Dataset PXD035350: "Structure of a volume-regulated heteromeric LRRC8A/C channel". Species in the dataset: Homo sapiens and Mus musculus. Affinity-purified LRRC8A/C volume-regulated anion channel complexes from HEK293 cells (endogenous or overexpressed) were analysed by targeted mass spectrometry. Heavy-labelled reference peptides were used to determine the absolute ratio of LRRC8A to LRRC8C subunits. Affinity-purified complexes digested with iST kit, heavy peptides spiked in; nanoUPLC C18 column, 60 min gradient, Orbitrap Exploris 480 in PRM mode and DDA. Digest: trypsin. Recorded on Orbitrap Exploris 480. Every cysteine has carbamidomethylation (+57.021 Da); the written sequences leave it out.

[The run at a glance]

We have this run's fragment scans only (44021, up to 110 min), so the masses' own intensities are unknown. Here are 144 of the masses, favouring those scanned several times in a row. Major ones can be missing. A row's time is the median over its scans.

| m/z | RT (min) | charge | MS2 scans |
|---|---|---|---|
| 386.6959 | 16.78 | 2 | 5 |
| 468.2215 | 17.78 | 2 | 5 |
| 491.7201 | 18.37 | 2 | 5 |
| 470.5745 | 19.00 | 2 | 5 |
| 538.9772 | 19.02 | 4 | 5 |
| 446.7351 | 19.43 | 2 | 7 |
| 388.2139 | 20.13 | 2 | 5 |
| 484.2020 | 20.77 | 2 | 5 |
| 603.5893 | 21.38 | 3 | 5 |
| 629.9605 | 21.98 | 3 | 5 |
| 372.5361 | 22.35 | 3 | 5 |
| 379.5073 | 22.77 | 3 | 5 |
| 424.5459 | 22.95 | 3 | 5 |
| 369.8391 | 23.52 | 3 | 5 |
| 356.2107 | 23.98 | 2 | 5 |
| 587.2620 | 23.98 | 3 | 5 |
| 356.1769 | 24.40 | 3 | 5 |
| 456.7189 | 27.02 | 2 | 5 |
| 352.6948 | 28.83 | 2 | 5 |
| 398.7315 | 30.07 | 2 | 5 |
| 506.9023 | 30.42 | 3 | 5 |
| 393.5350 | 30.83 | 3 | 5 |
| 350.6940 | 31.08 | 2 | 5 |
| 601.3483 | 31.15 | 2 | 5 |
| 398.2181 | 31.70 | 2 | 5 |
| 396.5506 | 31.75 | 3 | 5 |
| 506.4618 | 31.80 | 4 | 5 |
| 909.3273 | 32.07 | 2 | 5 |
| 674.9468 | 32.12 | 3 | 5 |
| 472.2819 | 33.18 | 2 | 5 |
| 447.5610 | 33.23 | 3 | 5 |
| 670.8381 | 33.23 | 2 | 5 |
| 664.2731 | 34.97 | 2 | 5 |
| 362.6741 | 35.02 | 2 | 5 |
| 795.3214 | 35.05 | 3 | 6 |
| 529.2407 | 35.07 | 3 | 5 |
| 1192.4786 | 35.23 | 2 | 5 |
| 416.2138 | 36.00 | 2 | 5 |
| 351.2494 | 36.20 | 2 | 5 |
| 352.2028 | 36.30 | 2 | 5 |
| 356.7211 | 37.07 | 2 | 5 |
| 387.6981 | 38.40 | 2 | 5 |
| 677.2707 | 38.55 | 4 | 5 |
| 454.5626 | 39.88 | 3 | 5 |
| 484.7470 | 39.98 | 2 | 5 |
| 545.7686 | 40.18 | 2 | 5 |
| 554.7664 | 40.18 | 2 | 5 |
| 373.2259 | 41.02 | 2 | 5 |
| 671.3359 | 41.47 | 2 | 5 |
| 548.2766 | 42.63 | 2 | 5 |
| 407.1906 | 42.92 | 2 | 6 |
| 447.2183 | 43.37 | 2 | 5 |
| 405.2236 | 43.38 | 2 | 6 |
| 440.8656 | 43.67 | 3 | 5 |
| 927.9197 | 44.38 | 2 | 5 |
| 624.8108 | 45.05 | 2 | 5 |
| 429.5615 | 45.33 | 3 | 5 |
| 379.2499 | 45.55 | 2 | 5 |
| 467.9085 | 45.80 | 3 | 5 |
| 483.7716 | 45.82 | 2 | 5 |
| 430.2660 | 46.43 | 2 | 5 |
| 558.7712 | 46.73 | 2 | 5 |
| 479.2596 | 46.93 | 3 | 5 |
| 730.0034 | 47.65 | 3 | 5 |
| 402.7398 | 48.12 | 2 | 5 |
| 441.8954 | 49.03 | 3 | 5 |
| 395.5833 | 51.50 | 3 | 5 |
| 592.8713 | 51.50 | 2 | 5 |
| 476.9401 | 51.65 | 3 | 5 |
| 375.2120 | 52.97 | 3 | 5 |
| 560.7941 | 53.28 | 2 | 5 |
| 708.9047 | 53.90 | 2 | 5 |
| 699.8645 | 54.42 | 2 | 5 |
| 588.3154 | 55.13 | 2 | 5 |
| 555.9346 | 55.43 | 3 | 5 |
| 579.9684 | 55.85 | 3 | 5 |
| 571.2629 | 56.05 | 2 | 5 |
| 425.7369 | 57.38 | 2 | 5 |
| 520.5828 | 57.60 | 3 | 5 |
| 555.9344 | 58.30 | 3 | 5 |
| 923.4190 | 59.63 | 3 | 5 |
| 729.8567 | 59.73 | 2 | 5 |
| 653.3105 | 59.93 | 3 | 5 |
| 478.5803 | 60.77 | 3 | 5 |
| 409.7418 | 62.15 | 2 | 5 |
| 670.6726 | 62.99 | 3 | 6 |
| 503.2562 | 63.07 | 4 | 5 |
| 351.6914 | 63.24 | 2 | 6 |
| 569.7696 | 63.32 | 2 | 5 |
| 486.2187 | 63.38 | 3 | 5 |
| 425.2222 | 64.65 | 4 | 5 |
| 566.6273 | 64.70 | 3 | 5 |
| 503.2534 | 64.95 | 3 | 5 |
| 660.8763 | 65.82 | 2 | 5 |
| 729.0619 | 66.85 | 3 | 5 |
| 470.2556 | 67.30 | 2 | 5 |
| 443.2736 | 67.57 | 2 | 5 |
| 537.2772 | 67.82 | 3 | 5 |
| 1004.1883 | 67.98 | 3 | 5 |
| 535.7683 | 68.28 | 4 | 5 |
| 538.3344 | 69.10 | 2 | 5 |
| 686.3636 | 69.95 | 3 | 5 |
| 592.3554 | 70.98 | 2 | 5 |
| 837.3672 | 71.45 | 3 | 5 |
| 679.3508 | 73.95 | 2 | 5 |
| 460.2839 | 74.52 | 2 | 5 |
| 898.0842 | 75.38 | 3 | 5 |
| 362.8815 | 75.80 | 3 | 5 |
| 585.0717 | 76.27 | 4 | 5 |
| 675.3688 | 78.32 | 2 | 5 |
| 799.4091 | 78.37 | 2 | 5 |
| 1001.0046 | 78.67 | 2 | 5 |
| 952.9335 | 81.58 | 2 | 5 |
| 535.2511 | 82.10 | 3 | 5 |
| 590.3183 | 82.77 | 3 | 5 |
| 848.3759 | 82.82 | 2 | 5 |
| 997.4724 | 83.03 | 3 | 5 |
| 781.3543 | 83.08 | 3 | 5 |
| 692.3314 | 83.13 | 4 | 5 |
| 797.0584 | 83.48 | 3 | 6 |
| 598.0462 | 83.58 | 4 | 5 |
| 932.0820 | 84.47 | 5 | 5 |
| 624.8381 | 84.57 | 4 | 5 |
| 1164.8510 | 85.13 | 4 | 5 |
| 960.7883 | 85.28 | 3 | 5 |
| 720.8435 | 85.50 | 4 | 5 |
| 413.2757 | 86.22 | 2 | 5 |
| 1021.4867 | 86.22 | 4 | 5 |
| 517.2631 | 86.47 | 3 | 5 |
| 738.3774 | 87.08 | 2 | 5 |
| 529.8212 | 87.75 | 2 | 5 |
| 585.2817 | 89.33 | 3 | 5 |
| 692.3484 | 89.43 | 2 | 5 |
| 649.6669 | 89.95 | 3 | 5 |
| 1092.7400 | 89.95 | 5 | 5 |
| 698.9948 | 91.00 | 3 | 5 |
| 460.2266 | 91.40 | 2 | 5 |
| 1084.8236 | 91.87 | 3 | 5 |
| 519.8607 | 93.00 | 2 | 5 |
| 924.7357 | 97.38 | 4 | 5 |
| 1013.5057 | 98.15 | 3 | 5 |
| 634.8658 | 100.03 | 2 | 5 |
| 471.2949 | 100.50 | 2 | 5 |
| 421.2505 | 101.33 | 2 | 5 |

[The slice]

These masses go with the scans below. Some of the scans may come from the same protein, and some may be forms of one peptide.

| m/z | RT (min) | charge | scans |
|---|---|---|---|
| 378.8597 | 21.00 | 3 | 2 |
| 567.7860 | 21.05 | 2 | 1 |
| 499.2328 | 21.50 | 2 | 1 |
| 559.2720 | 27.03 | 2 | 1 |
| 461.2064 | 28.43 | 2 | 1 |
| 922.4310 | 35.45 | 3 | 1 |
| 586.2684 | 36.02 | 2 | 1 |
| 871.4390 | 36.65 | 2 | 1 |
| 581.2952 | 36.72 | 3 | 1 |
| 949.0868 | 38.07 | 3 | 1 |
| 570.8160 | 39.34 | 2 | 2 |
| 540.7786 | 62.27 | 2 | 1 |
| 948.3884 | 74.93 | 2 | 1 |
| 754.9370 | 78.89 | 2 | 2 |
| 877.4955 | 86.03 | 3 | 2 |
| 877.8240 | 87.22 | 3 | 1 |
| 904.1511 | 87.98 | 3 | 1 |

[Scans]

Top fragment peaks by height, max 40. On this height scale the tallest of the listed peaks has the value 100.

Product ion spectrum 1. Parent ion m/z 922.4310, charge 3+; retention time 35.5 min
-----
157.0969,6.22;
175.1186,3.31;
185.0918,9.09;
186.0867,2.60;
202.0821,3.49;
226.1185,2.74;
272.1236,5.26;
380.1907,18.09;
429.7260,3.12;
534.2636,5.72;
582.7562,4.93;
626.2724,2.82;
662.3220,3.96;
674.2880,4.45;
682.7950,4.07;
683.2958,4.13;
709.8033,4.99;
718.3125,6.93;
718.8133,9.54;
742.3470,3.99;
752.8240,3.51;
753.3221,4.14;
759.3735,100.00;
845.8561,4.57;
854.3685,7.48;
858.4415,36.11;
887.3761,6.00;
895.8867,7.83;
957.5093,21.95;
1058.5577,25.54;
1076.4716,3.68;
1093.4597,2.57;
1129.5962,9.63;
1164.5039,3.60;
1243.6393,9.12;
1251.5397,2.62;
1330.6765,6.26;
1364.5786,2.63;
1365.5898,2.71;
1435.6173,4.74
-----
Peak identities:
y1	175.1186
y5	534.2636
y6	662.3220
y7	759.3735
y7^2	380.1907
y8	858.4415
y8^2	429.7260
y9	957.5093
y10	1058.5577
y11	1129.5962
y12	1243.6393
y13	1330.6765
b2	185.0918
b3	272.1236
b11	1076.4716
b14	1364.5786
b14^2	682.7950
b15	1435.6173
b15^2	718.3125
b18^2	854.3685
y7-17	742.3470
b15-17^2	709.8033
b16-18^2	752.8240
b16-17^2	753.3221
b18-17^2	845.8561
b19-18^2	895.8867
a2	157.0969
int NA	186.0867
int SN	202.0821
int PQ	226.1185
b14^2+i	683.2958
b15^2+i	718.8133
b14+i	1365.5898
Leading candidate: SPSPGPNHTSNSSNASNATVVPQNSSAR [confident]

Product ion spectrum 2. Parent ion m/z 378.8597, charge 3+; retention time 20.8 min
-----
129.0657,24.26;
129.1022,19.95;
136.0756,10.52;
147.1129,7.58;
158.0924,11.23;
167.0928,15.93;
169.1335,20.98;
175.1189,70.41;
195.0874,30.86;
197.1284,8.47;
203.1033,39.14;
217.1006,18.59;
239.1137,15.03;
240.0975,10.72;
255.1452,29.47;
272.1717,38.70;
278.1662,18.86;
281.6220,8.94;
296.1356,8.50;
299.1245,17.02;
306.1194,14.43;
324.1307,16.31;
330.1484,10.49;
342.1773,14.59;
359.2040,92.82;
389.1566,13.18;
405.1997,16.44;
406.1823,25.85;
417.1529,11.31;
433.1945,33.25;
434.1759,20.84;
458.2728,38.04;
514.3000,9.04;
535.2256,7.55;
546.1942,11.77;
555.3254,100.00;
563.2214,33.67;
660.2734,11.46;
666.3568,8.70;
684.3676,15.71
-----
Peak identities:
y1	175.1189
y2	272.1717
y3	359.2040
y4	458.2728
y5	555.3254
y5^2	278.1662
y6	684.3676
y1-17	158.0924
y2-17	255.1452
y3-17	342.1773
y6-18	666.3568
b2-18	239.1137
b2-17	240.0975
b3-18	296.1356
b4-18	433.1945
b4-17	434.1759
b4-18^2	217.1006
b5-17	563.2214
b5-18^2	281.6220
b6-17	660.2734
b6-18^2	330.1484
int GH-28	167.0928
int PV-28	169.1335
int GH	195.0874
int PV	197.1284
int GHE-18	306.1194
int GHE	324.1307
Leading candidate: QQGHEPVSPR [confident]

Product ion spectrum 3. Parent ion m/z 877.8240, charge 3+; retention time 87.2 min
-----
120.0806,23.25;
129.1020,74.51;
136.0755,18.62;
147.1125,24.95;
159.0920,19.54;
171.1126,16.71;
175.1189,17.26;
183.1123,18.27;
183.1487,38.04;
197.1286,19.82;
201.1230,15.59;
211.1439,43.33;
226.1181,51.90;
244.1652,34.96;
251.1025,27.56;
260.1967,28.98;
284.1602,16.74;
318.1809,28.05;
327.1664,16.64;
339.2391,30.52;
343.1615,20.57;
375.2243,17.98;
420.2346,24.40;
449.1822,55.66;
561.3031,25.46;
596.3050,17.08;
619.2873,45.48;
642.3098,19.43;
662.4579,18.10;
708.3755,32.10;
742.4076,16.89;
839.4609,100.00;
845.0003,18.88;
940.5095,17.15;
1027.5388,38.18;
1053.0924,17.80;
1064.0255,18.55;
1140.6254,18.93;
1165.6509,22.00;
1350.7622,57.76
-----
Peak identities:
y1	147.1125
y2	244.1652
y7	742.4076
y8	839.4609
y8^2	420.2346
y9	940.5095
y10	1027.5388
y11	1140.6254
y13	1350.7622
y16^2	845.0003
y20^2	1053.0924
y22^2	1165.6509
b2	201.1230
y1-18	129.1020
b2-18	183.1123
b3-18	284.1602
int TPQ	327.1664
int PIK	339.2391
int PPVSSQ	596.3050
int PQTN[+0.9840]TV	642.3098
int PIKPLI	662.4579
Leading candidate: ISTPQTN[+0.9840]TVPIKPLISTPPVSSQPK [fairly confident]

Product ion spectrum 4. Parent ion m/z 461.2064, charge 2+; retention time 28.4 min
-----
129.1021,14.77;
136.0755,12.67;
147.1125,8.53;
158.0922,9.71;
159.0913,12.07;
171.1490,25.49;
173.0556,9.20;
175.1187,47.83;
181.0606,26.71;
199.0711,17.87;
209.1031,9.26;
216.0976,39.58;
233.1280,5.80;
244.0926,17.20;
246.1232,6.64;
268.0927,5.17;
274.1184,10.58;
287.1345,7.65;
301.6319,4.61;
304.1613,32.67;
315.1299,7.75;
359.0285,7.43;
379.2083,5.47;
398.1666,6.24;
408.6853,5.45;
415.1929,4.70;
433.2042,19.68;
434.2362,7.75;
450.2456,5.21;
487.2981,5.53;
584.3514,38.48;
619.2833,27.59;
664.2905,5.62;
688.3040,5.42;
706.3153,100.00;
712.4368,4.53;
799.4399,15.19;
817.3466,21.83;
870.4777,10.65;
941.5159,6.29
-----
Peak identities:
y1	175.1187
y2	304.1613
y3	433.2042
y4	619.2833
y5	706.3153
b2	216.0976
y1-17	158.0922
y2-17	287.1345
y3-18	415.1929
y4-17^2	301.6319
y5-18	688.3040
y6-17	817.3466
y6-18^2	408.6853
b2-17	199.0711
int SW-28	246.1232
int SW	274.1184
immonium W	159.0913
Leading candidate: SQSWEER [confident]
Looks chimeric with: LQHAVPADDGTTR [z=3] - b3 379.2083, y4 434.2362, b4 450.2456, y6 664.2905

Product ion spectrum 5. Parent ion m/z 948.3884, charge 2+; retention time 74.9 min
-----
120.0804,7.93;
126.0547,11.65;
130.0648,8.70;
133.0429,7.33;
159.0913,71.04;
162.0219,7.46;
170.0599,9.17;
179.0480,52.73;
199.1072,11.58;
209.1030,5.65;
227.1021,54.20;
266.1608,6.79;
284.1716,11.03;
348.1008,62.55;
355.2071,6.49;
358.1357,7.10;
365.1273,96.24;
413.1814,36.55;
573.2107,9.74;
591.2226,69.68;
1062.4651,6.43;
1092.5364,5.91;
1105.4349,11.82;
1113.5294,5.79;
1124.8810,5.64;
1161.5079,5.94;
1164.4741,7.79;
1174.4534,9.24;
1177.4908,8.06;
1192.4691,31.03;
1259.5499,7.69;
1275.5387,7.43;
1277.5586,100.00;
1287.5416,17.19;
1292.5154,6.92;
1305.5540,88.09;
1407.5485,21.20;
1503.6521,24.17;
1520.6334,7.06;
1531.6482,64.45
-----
Peak identities:
y1	179.0480
y2	365.1273
y4	591.2226
y8	1062.4651
y9	1177.4908
y10	1292.5154
y11	1407.5485
y12	1520.6334
b11	1105.4349
b12	1192.4691
b13	1305.5540
b15	1531.6482
y4-18	573.2107
b5-18	358.1357
b12-18	1174.4534
b13-18	1287.5416
a12	1164.4741
a13	1277.5586
a15	1503.6521
int PE-28	199.1072
int PE	227.1021
int PEW	413.1814
immonium C(cam)	133.0429
immonium W	159.0913
Leading candidate: SGSGSIDDDRDSLPEWC [confident]

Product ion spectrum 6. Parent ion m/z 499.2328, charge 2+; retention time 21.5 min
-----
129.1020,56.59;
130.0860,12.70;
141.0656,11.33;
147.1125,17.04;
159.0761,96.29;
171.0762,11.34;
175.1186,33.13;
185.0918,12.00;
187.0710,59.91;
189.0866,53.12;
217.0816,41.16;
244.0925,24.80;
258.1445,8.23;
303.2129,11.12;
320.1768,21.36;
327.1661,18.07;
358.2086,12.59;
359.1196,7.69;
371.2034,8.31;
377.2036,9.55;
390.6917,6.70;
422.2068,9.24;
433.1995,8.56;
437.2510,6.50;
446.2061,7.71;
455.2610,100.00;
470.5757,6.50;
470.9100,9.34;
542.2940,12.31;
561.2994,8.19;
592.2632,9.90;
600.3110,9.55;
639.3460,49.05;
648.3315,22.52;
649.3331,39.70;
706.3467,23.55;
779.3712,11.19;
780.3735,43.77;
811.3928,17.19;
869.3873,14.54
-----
Peak identities:
y1	147.1125
y3	358.2086
y4	455.2610
y5	542.2940
y6	639.3460
y6^2	320.1768
y8	811.3928
b2	187.0710
b3	244.0925
b4	359.1196
y1-18	129.1020
y1-17	130.0860
y4-18	437.2510
a2	159.0761
int PS	185.0918
Leading candidate: DAGDPSPPNK [confident]

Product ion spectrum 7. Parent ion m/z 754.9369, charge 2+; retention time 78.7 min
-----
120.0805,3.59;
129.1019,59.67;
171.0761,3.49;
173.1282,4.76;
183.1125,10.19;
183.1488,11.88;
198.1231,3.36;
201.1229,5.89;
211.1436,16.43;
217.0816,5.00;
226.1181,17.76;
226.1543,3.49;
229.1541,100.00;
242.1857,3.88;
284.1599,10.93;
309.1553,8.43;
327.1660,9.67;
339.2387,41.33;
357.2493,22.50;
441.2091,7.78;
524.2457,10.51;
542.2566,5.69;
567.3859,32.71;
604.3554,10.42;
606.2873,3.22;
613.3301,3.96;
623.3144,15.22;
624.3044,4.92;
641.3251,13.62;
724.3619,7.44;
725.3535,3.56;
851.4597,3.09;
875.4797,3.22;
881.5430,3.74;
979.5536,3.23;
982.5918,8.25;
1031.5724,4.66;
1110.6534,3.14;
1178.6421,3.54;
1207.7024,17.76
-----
Peak identities:
y2	229.1541
y3	357.2493
y5	567.3859
y8	881.5430
y9	982.5918
y10	1110.6534
y11	1207.7024
y11^2	604.3554
b2	201.1229
y2-18	211.1436
y3-18	339.2387
b2-18	183.1125
b3-18	284.1599
b7-18	724.3619
a2	173.1282
int PQ-28	198.1231
int PQ	226.1181
int KP	226.1543
int IK	242.1857
int TPQ-18	309.1553
int TPQ	327.1660
int PQTN	441.2091
int PQTNT	542.2566
int PQTNTV	641.3251
Leading candidate: ISTPQTNTVPIKPL [confident]

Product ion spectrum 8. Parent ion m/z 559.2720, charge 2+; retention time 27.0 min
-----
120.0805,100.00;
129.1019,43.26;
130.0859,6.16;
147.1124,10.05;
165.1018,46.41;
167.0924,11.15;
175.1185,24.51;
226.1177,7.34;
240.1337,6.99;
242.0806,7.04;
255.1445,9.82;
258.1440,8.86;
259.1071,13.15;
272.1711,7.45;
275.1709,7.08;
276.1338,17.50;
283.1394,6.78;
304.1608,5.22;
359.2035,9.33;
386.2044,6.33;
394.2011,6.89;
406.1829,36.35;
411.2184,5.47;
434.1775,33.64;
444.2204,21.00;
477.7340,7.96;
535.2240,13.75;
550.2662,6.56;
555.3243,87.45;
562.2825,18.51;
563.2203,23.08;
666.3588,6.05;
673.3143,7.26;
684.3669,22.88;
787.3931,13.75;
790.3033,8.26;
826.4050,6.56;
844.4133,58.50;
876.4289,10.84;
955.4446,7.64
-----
Against scan 2, the neutral mass is about 17.03 Da lighter. Recurring here: that scan's y1, y2, y3, y5 and y6.
Peak identities:
y1	175.1185
y2	272.1711
y3	359.2035
y5	555.3243
y6	684.3669
y7^2	411.2184
b4	434.1775
b5	563.2203
y2-17	255.1445
y6-18	666.3588
a4	406.1829
a5	535.2240
precursor-18^2	550.2662
Leading candidate: [-17.0265]-QQGHEPVSPR [confident]

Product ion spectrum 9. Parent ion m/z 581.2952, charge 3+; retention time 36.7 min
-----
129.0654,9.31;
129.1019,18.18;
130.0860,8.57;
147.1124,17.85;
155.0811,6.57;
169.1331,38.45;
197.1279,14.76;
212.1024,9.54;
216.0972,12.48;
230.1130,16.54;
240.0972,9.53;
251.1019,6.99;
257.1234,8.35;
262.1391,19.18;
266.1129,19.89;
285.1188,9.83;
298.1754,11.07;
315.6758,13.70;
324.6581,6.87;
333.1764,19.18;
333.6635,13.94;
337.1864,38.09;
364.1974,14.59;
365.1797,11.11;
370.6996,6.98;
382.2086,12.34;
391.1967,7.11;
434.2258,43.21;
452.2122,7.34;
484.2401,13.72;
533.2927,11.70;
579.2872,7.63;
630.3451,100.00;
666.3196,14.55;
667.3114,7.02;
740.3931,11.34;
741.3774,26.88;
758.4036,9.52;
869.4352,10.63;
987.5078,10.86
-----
Peak identities:
y1	147.1124
y2	262.1391
y3	333.1764
y4	434.2258
y5	533.2927
y6	630.3451
y6^2	315.6758
y7	758.4036
y9	987.5078
b4	382.2086
y1-18	129.1019
y1-17	130.0860
y7-18	740.3931
y7-17	741.3774
y7-18^2	370.6996
y8-17	869.4352
b3-17	266.1129
b4-18	364.1974
b4-17	365.1797
b5-17	452.2122
b6-18	579.2872
b7-18	666.3196
int GP	155.0811
int PV-28	169.1331
int PV	197.1279
int TQ-18	212.1024
int SQ	216.0972
int TQ	230.1130
int QQ	257.1234
int PVT	298.1754
int PVTAD	484.2401
Leading candidate: QGPVSQSATQQPVTADK [confident]

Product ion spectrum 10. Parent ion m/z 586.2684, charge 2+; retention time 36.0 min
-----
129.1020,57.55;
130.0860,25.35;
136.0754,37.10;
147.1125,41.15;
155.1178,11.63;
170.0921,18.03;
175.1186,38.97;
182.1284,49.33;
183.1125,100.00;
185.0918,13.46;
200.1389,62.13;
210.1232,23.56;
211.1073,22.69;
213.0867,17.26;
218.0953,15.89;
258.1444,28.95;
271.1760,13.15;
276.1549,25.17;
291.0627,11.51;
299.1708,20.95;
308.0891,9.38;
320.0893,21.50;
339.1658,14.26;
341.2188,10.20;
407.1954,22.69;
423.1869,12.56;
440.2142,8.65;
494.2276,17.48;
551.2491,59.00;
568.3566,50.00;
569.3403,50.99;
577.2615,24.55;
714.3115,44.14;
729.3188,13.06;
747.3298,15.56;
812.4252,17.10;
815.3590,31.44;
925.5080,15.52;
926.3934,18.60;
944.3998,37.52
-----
Peak identities:
y1	147.1125
y2	276.1549
y3	407.1954
y4	494.2276
y5	551.2491
y6	714.3115
y7	815.3590
y8	944.3998
y1-18	129.1020
y1-17	130.0860
y2-18	258.1444
y8-18	926.3934
b2-18	210.1232
b2-17	211.1073
b3-18	339.1658
b4-18	440.2142
b7-18	747.3298
a2	200.1389
precursor-18^2	577.2615
immonium Y	136.0754
Leading candidate: QVETYGSMEK [confident]

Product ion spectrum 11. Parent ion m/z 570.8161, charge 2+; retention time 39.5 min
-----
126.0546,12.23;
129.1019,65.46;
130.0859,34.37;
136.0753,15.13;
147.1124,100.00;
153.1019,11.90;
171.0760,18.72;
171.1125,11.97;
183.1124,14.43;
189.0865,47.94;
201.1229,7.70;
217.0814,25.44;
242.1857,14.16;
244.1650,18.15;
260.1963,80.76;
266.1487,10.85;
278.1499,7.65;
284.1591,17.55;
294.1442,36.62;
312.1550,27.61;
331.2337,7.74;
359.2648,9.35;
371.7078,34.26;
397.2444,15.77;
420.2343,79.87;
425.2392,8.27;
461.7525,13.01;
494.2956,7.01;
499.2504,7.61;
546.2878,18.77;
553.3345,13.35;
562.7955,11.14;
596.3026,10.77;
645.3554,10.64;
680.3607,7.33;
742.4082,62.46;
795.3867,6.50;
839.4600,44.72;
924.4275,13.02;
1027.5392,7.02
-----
Against scan 3, this peptide measures about 1490.83 Da lighter. The peaks in common include that scan's b2, y1, y2, y7, y8, y8^2 and y10.
Peak identities:
y1	147.1124
y2	244.1650
y5	546.2878
y6	645.3554
y7	742.4082
y7^2	371.7078
y8	839.4600
y8^2	420.2343
y10	1027.5392
b2	201.1229
y1-18	129.1019
y1-17	130.0859
y9-18^2	461.7525
b2-18	183.1124
b3-18	284.1591
int ST-18	171.0760
int ST	189.0865
int PVSSQ	499.2504
int PPVSSQ	596.3026
Leading candidate: ISTPPVSSQPK [confident]

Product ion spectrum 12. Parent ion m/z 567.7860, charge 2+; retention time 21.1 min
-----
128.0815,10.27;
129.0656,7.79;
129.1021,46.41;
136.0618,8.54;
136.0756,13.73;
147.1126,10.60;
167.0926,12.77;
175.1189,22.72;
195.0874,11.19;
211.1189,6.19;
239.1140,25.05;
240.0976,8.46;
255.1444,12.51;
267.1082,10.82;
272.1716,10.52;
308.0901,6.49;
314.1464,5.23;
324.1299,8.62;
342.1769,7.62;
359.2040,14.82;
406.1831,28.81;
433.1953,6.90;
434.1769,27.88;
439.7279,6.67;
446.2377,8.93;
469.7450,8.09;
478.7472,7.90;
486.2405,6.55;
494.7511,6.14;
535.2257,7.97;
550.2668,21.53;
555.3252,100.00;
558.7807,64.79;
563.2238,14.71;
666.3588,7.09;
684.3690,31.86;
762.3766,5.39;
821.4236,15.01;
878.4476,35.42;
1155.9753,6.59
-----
Same neutral mass as scan 2, at another charge and at about the same time. Recurring here: scan 2's y1, y2, y3, y5 and y6.
Peak identities:
y1	175.1189
y2	272.1716
y3	359.2040
y5	555.3252
y6	684.3690
y7	821.4236
y8	878.4476
y8^2	439.7279
b3	314.1464
y2-17	255.1444
y3-17	342.1769
y6-18	666.3588
y9-18^2	494.7511
b2-18	239.1140
b2-17	240.0976
b4-18	433.1953
b4-17	434.1769
b5-17	563.2238
precursor-18^2	558.7807
int GH-28	167.0926
int GH	195.0874
int HE	267.1082
int GHE	324.1299
Leading candidate: QQGHEPVSPR [confident]

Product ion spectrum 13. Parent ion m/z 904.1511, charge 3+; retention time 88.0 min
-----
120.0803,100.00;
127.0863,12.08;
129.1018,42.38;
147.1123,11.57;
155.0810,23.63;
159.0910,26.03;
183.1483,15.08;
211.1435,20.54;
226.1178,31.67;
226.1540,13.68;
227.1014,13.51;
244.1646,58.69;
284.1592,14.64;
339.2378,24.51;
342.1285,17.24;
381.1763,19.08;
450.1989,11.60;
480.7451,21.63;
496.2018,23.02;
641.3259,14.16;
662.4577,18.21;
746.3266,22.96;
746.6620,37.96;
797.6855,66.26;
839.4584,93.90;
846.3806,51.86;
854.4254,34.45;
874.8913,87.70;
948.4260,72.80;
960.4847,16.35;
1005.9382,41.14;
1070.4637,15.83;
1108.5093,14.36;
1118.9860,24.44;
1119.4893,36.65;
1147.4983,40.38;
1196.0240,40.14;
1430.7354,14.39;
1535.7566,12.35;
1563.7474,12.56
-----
Peak identities:
y1	147.1123
y2	244.1646
y8	839.4584
y13	1430.7354
y1-18	129.1018
y2-18	226.1540
b3-18	284.1592
Leading candidate: ISTPQTNTVPIKPLIS[+79.9663]TPPVSSQPK [tentative] / ISTPQTNTVPIKPLIST[+79.9663]PPVSSQPK [doubtful]
The fragments leave the site open.

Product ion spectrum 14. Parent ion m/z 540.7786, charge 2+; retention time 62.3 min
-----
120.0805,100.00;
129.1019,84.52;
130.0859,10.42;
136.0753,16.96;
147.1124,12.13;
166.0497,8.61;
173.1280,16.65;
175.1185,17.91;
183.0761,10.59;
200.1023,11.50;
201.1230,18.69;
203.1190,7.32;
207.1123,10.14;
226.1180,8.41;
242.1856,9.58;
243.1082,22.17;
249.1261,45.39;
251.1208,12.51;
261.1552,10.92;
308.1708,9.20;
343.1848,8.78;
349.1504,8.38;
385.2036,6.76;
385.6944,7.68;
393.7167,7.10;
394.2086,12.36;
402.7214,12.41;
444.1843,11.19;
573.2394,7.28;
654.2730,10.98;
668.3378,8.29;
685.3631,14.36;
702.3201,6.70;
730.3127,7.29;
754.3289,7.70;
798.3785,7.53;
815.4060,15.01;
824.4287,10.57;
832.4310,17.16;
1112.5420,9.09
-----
Peak identities:
y2	249.1261
b2	242.1856
b6	685.3631
b6^2	343.1848
b7	832.4310
b6-17	668.3378
b7-17	815.4060
int NSF	349.1504
int NQNS	444.1843
immonium F	120.0805
Leading candidate: LKNQNSFMV [fairly confident]

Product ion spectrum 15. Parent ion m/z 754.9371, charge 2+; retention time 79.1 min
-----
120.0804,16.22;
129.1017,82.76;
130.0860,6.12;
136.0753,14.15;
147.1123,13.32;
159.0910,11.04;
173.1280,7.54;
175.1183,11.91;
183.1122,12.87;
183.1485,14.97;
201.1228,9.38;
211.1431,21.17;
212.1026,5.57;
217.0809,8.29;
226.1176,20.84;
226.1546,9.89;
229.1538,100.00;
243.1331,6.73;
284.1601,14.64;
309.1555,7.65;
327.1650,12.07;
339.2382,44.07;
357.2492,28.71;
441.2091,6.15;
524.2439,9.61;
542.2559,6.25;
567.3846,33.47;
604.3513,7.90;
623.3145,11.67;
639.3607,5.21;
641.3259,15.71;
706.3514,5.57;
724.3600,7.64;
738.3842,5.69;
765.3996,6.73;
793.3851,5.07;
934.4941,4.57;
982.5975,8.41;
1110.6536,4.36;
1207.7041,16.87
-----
Same precursor as scan 7 and at about the same time. Shared peaks include scan 7's b2, y2, y3, y5, y9, y10, y11 and y11^2.
Peak identities:
y2	229.1538
y3	357.2492
y5	567.3846
y9	982.5975
y10	1110.6536
y11	1207.7041
y11^2	604.3513
b2	201.1228
y2-18	211.1431
y3-18	339.2382
b2-18	183.1122
b3-18	284.1601
b7-18	724.3600
a2	173.1280
int TPQ-18	309.1555
int TPQ	327.1650
int PQTN	441.2091
int PQTNT	542.2559
int PQTNTV	641.3259
Leading candidate: ISTPQTNTVPIKPL [confident]

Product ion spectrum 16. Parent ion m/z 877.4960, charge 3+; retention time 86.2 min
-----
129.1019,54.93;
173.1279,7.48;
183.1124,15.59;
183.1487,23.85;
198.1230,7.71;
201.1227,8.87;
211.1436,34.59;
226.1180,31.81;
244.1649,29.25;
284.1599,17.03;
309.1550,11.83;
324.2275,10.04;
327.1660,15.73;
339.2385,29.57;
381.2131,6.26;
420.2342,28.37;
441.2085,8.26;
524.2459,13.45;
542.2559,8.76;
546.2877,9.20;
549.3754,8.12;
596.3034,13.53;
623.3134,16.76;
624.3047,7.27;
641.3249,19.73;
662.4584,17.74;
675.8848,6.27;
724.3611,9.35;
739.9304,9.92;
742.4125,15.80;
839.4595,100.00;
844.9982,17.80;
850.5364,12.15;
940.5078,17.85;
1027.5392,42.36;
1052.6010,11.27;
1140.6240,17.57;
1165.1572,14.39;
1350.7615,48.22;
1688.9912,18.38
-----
Compared with scan 3, this peptide measures about 0.98 Da lighter. The peaks in common include that scan's y7, y8, y8^2, y9, y10, y11, y13 and y16^2. Shifted by that mass, divided by the ion's charge: scan 3's y20^2 to 1052.6010, y22^2 to 1165.1572.
Peak identities:
y2	244.1649
y5	546.2877
y7	742.4125
y8	839.4595
y8^2	420.2342
y9	940.5078
y10	1027.5392
y11	1140.6240
y13	1350.7615
y13^2	675.8848
y14^2	739.9304
y16	1688.9912
y16^2	844.9982
y20^2	1052.6010
y22^2	1165.1572
b2	201.1227
y1-18	129.1019
b2-18	183.1124
b3-18	284.1599
b4-18	381.2131
b7-18	724.3611
a2	173.1279
int PI-28	183.1487
int PQ-28	198.1230
int PI	211.1436
int PQ	226.1180
int TPQ-18	309.1550
int PLI	324.2275
int TPQ	327.1660
int PIK	339.2385
int PQTN	441.2085
int PQTNT	542.2559
int PIKPL	549.3754
int PPVSSQ	596.3034
int PQTNTV	641.3249
int PIKPLI	662.4584
Leading candidate: ISTPQTNTVPIKPLISTPPVSSQPK [confident]

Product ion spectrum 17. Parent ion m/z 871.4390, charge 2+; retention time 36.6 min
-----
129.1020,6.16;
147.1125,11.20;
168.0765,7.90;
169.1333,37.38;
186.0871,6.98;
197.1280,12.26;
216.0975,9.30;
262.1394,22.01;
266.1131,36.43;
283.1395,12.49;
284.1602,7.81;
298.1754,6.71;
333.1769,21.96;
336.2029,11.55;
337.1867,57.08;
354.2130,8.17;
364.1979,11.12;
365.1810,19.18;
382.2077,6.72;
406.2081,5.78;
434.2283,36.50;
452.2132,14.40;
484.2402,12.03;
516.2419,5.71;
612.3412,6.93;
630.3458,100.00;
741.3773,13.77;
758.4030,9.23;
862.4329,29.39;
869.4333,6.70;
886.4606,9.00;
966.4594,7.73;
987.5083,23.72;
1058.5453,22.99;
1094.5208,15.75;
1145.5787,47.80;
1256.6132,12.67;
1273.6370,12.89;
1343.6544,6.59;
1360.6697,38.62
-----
Same neutral mass as scan 9, at another charge and at about the same time. The peaks in common include that scan's b4, y1, y2, y3, y4, y6, y7 and y9.
Peak identities:
y1	147.1125
y2	262.1394
y3	333.1769
y4	434.2283
y6	630.3458
y7	758.4030
y8	886.4606
y9	987.5083
y10	1058.5453
y11	1145.5787
y12	1273.6370
y13	1360.6697
b2	186.0871
b3	283.1395
b4	382.2077
y1-18	129.1020
y7-17	741.3773
y8-17	869.4333
y12-17	1256.6132
b2-18	168.0765
b3-17	266.1131
b4-18	364.1979
b4-17	365.1810
b5-17	452.2132
b10-18	966.4594
b11-18	1094.5208
a4	354.2130
precursor-18^2	862.4329
int PV-28	169.1333
int PV	197.1280
int SQ	216.0975
int PVS	284.1602
int PVT	298.1754
int PVTAD	484.2402
Leading candidate: QGPVSQSATQQPVTADK [confident]

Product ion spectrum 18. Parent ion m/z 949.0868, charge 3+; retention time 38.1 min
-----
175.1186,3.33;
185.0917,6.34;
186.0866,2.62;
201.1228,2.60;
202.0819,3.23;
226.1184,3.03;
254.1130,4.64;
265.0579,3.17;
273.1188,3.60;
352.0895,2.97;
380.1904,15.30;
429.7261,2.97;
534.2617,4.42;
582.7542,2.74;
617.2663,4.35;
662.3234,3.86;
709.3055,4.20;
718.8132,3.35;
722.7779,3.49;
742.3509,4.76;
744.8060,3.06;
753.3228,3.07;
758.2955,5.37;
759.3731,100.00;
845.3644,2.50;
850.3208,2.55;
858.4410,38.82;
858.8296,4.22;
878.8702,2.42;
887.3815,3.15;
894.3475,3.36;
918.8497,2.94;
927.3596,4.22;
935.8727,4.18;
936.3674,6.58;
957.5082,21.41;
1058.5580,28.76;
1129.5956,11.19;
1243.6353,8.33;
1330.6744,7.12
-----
Against scan 1, this peptide measures about 79.97 Da heavier. Shared peaks include scan 1's y7^2, y8, y8^2, y9, y10, y11, y12 and y13. Shifted by that mass, divided by the ion's charge: that scan's b3 to 352.0895, b14^2 to 722.7779, b15^2 to 758.2955, b18^2 to 894.3475.
Peak identities:
y1	175.1186
y5	534.2617
y6	662.3234
y7	759.3731
y7^2	380.1904
y8	858.4410
y8^2	429.7261
y9	957.5082
y10	1058.5580
y11	1129.5956
y12	1243.6353
y13	1330.6744
b2	185.0917
b3	352.0895
b14^2	722.7779
b15^2	758.2955
b17^2	858.8296
b18^2	894.3475
y7-17	742.3509
b3-98	254.1130
b15-98^2	709.3055
b17-17^2	850.3208
b18-98^2	845.3644
b19-18^2	935.8727
b19-17^2	936.3674
int NA	186.0866
int TV	201.1228
int SN	202.0819
int PQ	226.1184
int PS[+79.9663]	265.0579
int SNA	273.1188
Leading candidate: SPS[+79.9663]PGPNHTSNSSNASNATVVPQNSSAR [tentative] / S[+79.9663]PSPGPNHTSNSSNASNATVVPQNSSAR [doubtful]
The fragments leave the site open.

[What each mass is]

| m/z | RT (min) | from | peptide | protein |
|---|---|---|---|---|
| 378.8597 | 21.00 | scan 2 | QQGHEPVSPR | WAC |
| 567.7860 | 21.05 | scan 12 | QQGHEPVSPR | WAC |
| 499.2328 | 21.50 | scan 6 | DAGDPSPPNK | WAC |
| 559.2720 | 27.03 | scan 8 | [-17.0265]-QQGHEPVSPR | WAC |
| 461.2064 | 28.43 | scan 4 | SQSWEER | GIGYF2 |
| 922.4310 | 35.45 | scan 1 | SPSPGPNHTSNSSNASNATVVPQNSSAR | WAC |
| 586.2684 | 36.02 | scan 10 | QVETYGSMEK | PSMD12 |
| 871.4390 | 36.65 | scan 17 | QGPVSQSATQQPVTADK | WAC |
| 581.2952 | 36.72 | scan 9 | QGPVSQSATQQPVTADK | WAC |
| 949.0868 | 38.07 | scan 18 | SPS[+79.9663]PGPNHTSNSSNASNATVVPQNSSAR (site uncertain) | WAC |
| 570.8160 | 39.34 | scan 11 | ISTPPVSSQPK | WAC |
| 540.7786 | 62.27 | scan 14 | LKNQNSFMV | WAC |
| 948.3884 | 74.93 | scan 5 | SGSGSIDDDRDSLPEWC | GIGYF2 |
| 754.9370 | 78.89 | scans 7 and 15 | ISTPQTNTVPIKPL | WAC |
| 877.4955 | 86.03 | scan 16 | ISTPQTNTVPIKPLISTPPVSSQPK | WAC |
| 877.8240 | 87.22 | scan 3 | ISTPQTN[+0.9840]TVPIKPLISTPPVSSQPK | WAC |
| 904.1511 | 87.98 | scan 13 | ISTPQTNTVPIKPLIS[+79.9663]TPPVSSQPK (only a guess) | WAC, if the peptide is right |

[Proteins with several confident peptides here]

- Scans 1, 2, 3, 6, 7, 8, 9, 11, 12, 14, 15, 16, 17 and 18: 8 peptides of WW domain-containing adapter protein with coiled-coil (WAC, Q9BTA9). These scans cover residues 48-57, 455-479, 487-513, 523-550 and 639-647 of its 647 residues. Scan 13 may belong here too.
- Scans 4 and 5: 2 peptides of GRB10-interacting GYF protein 2 (GIGYF2, Q6Y7W6). These scans cover residues 158-164 and 273-289 of its 1299 residues.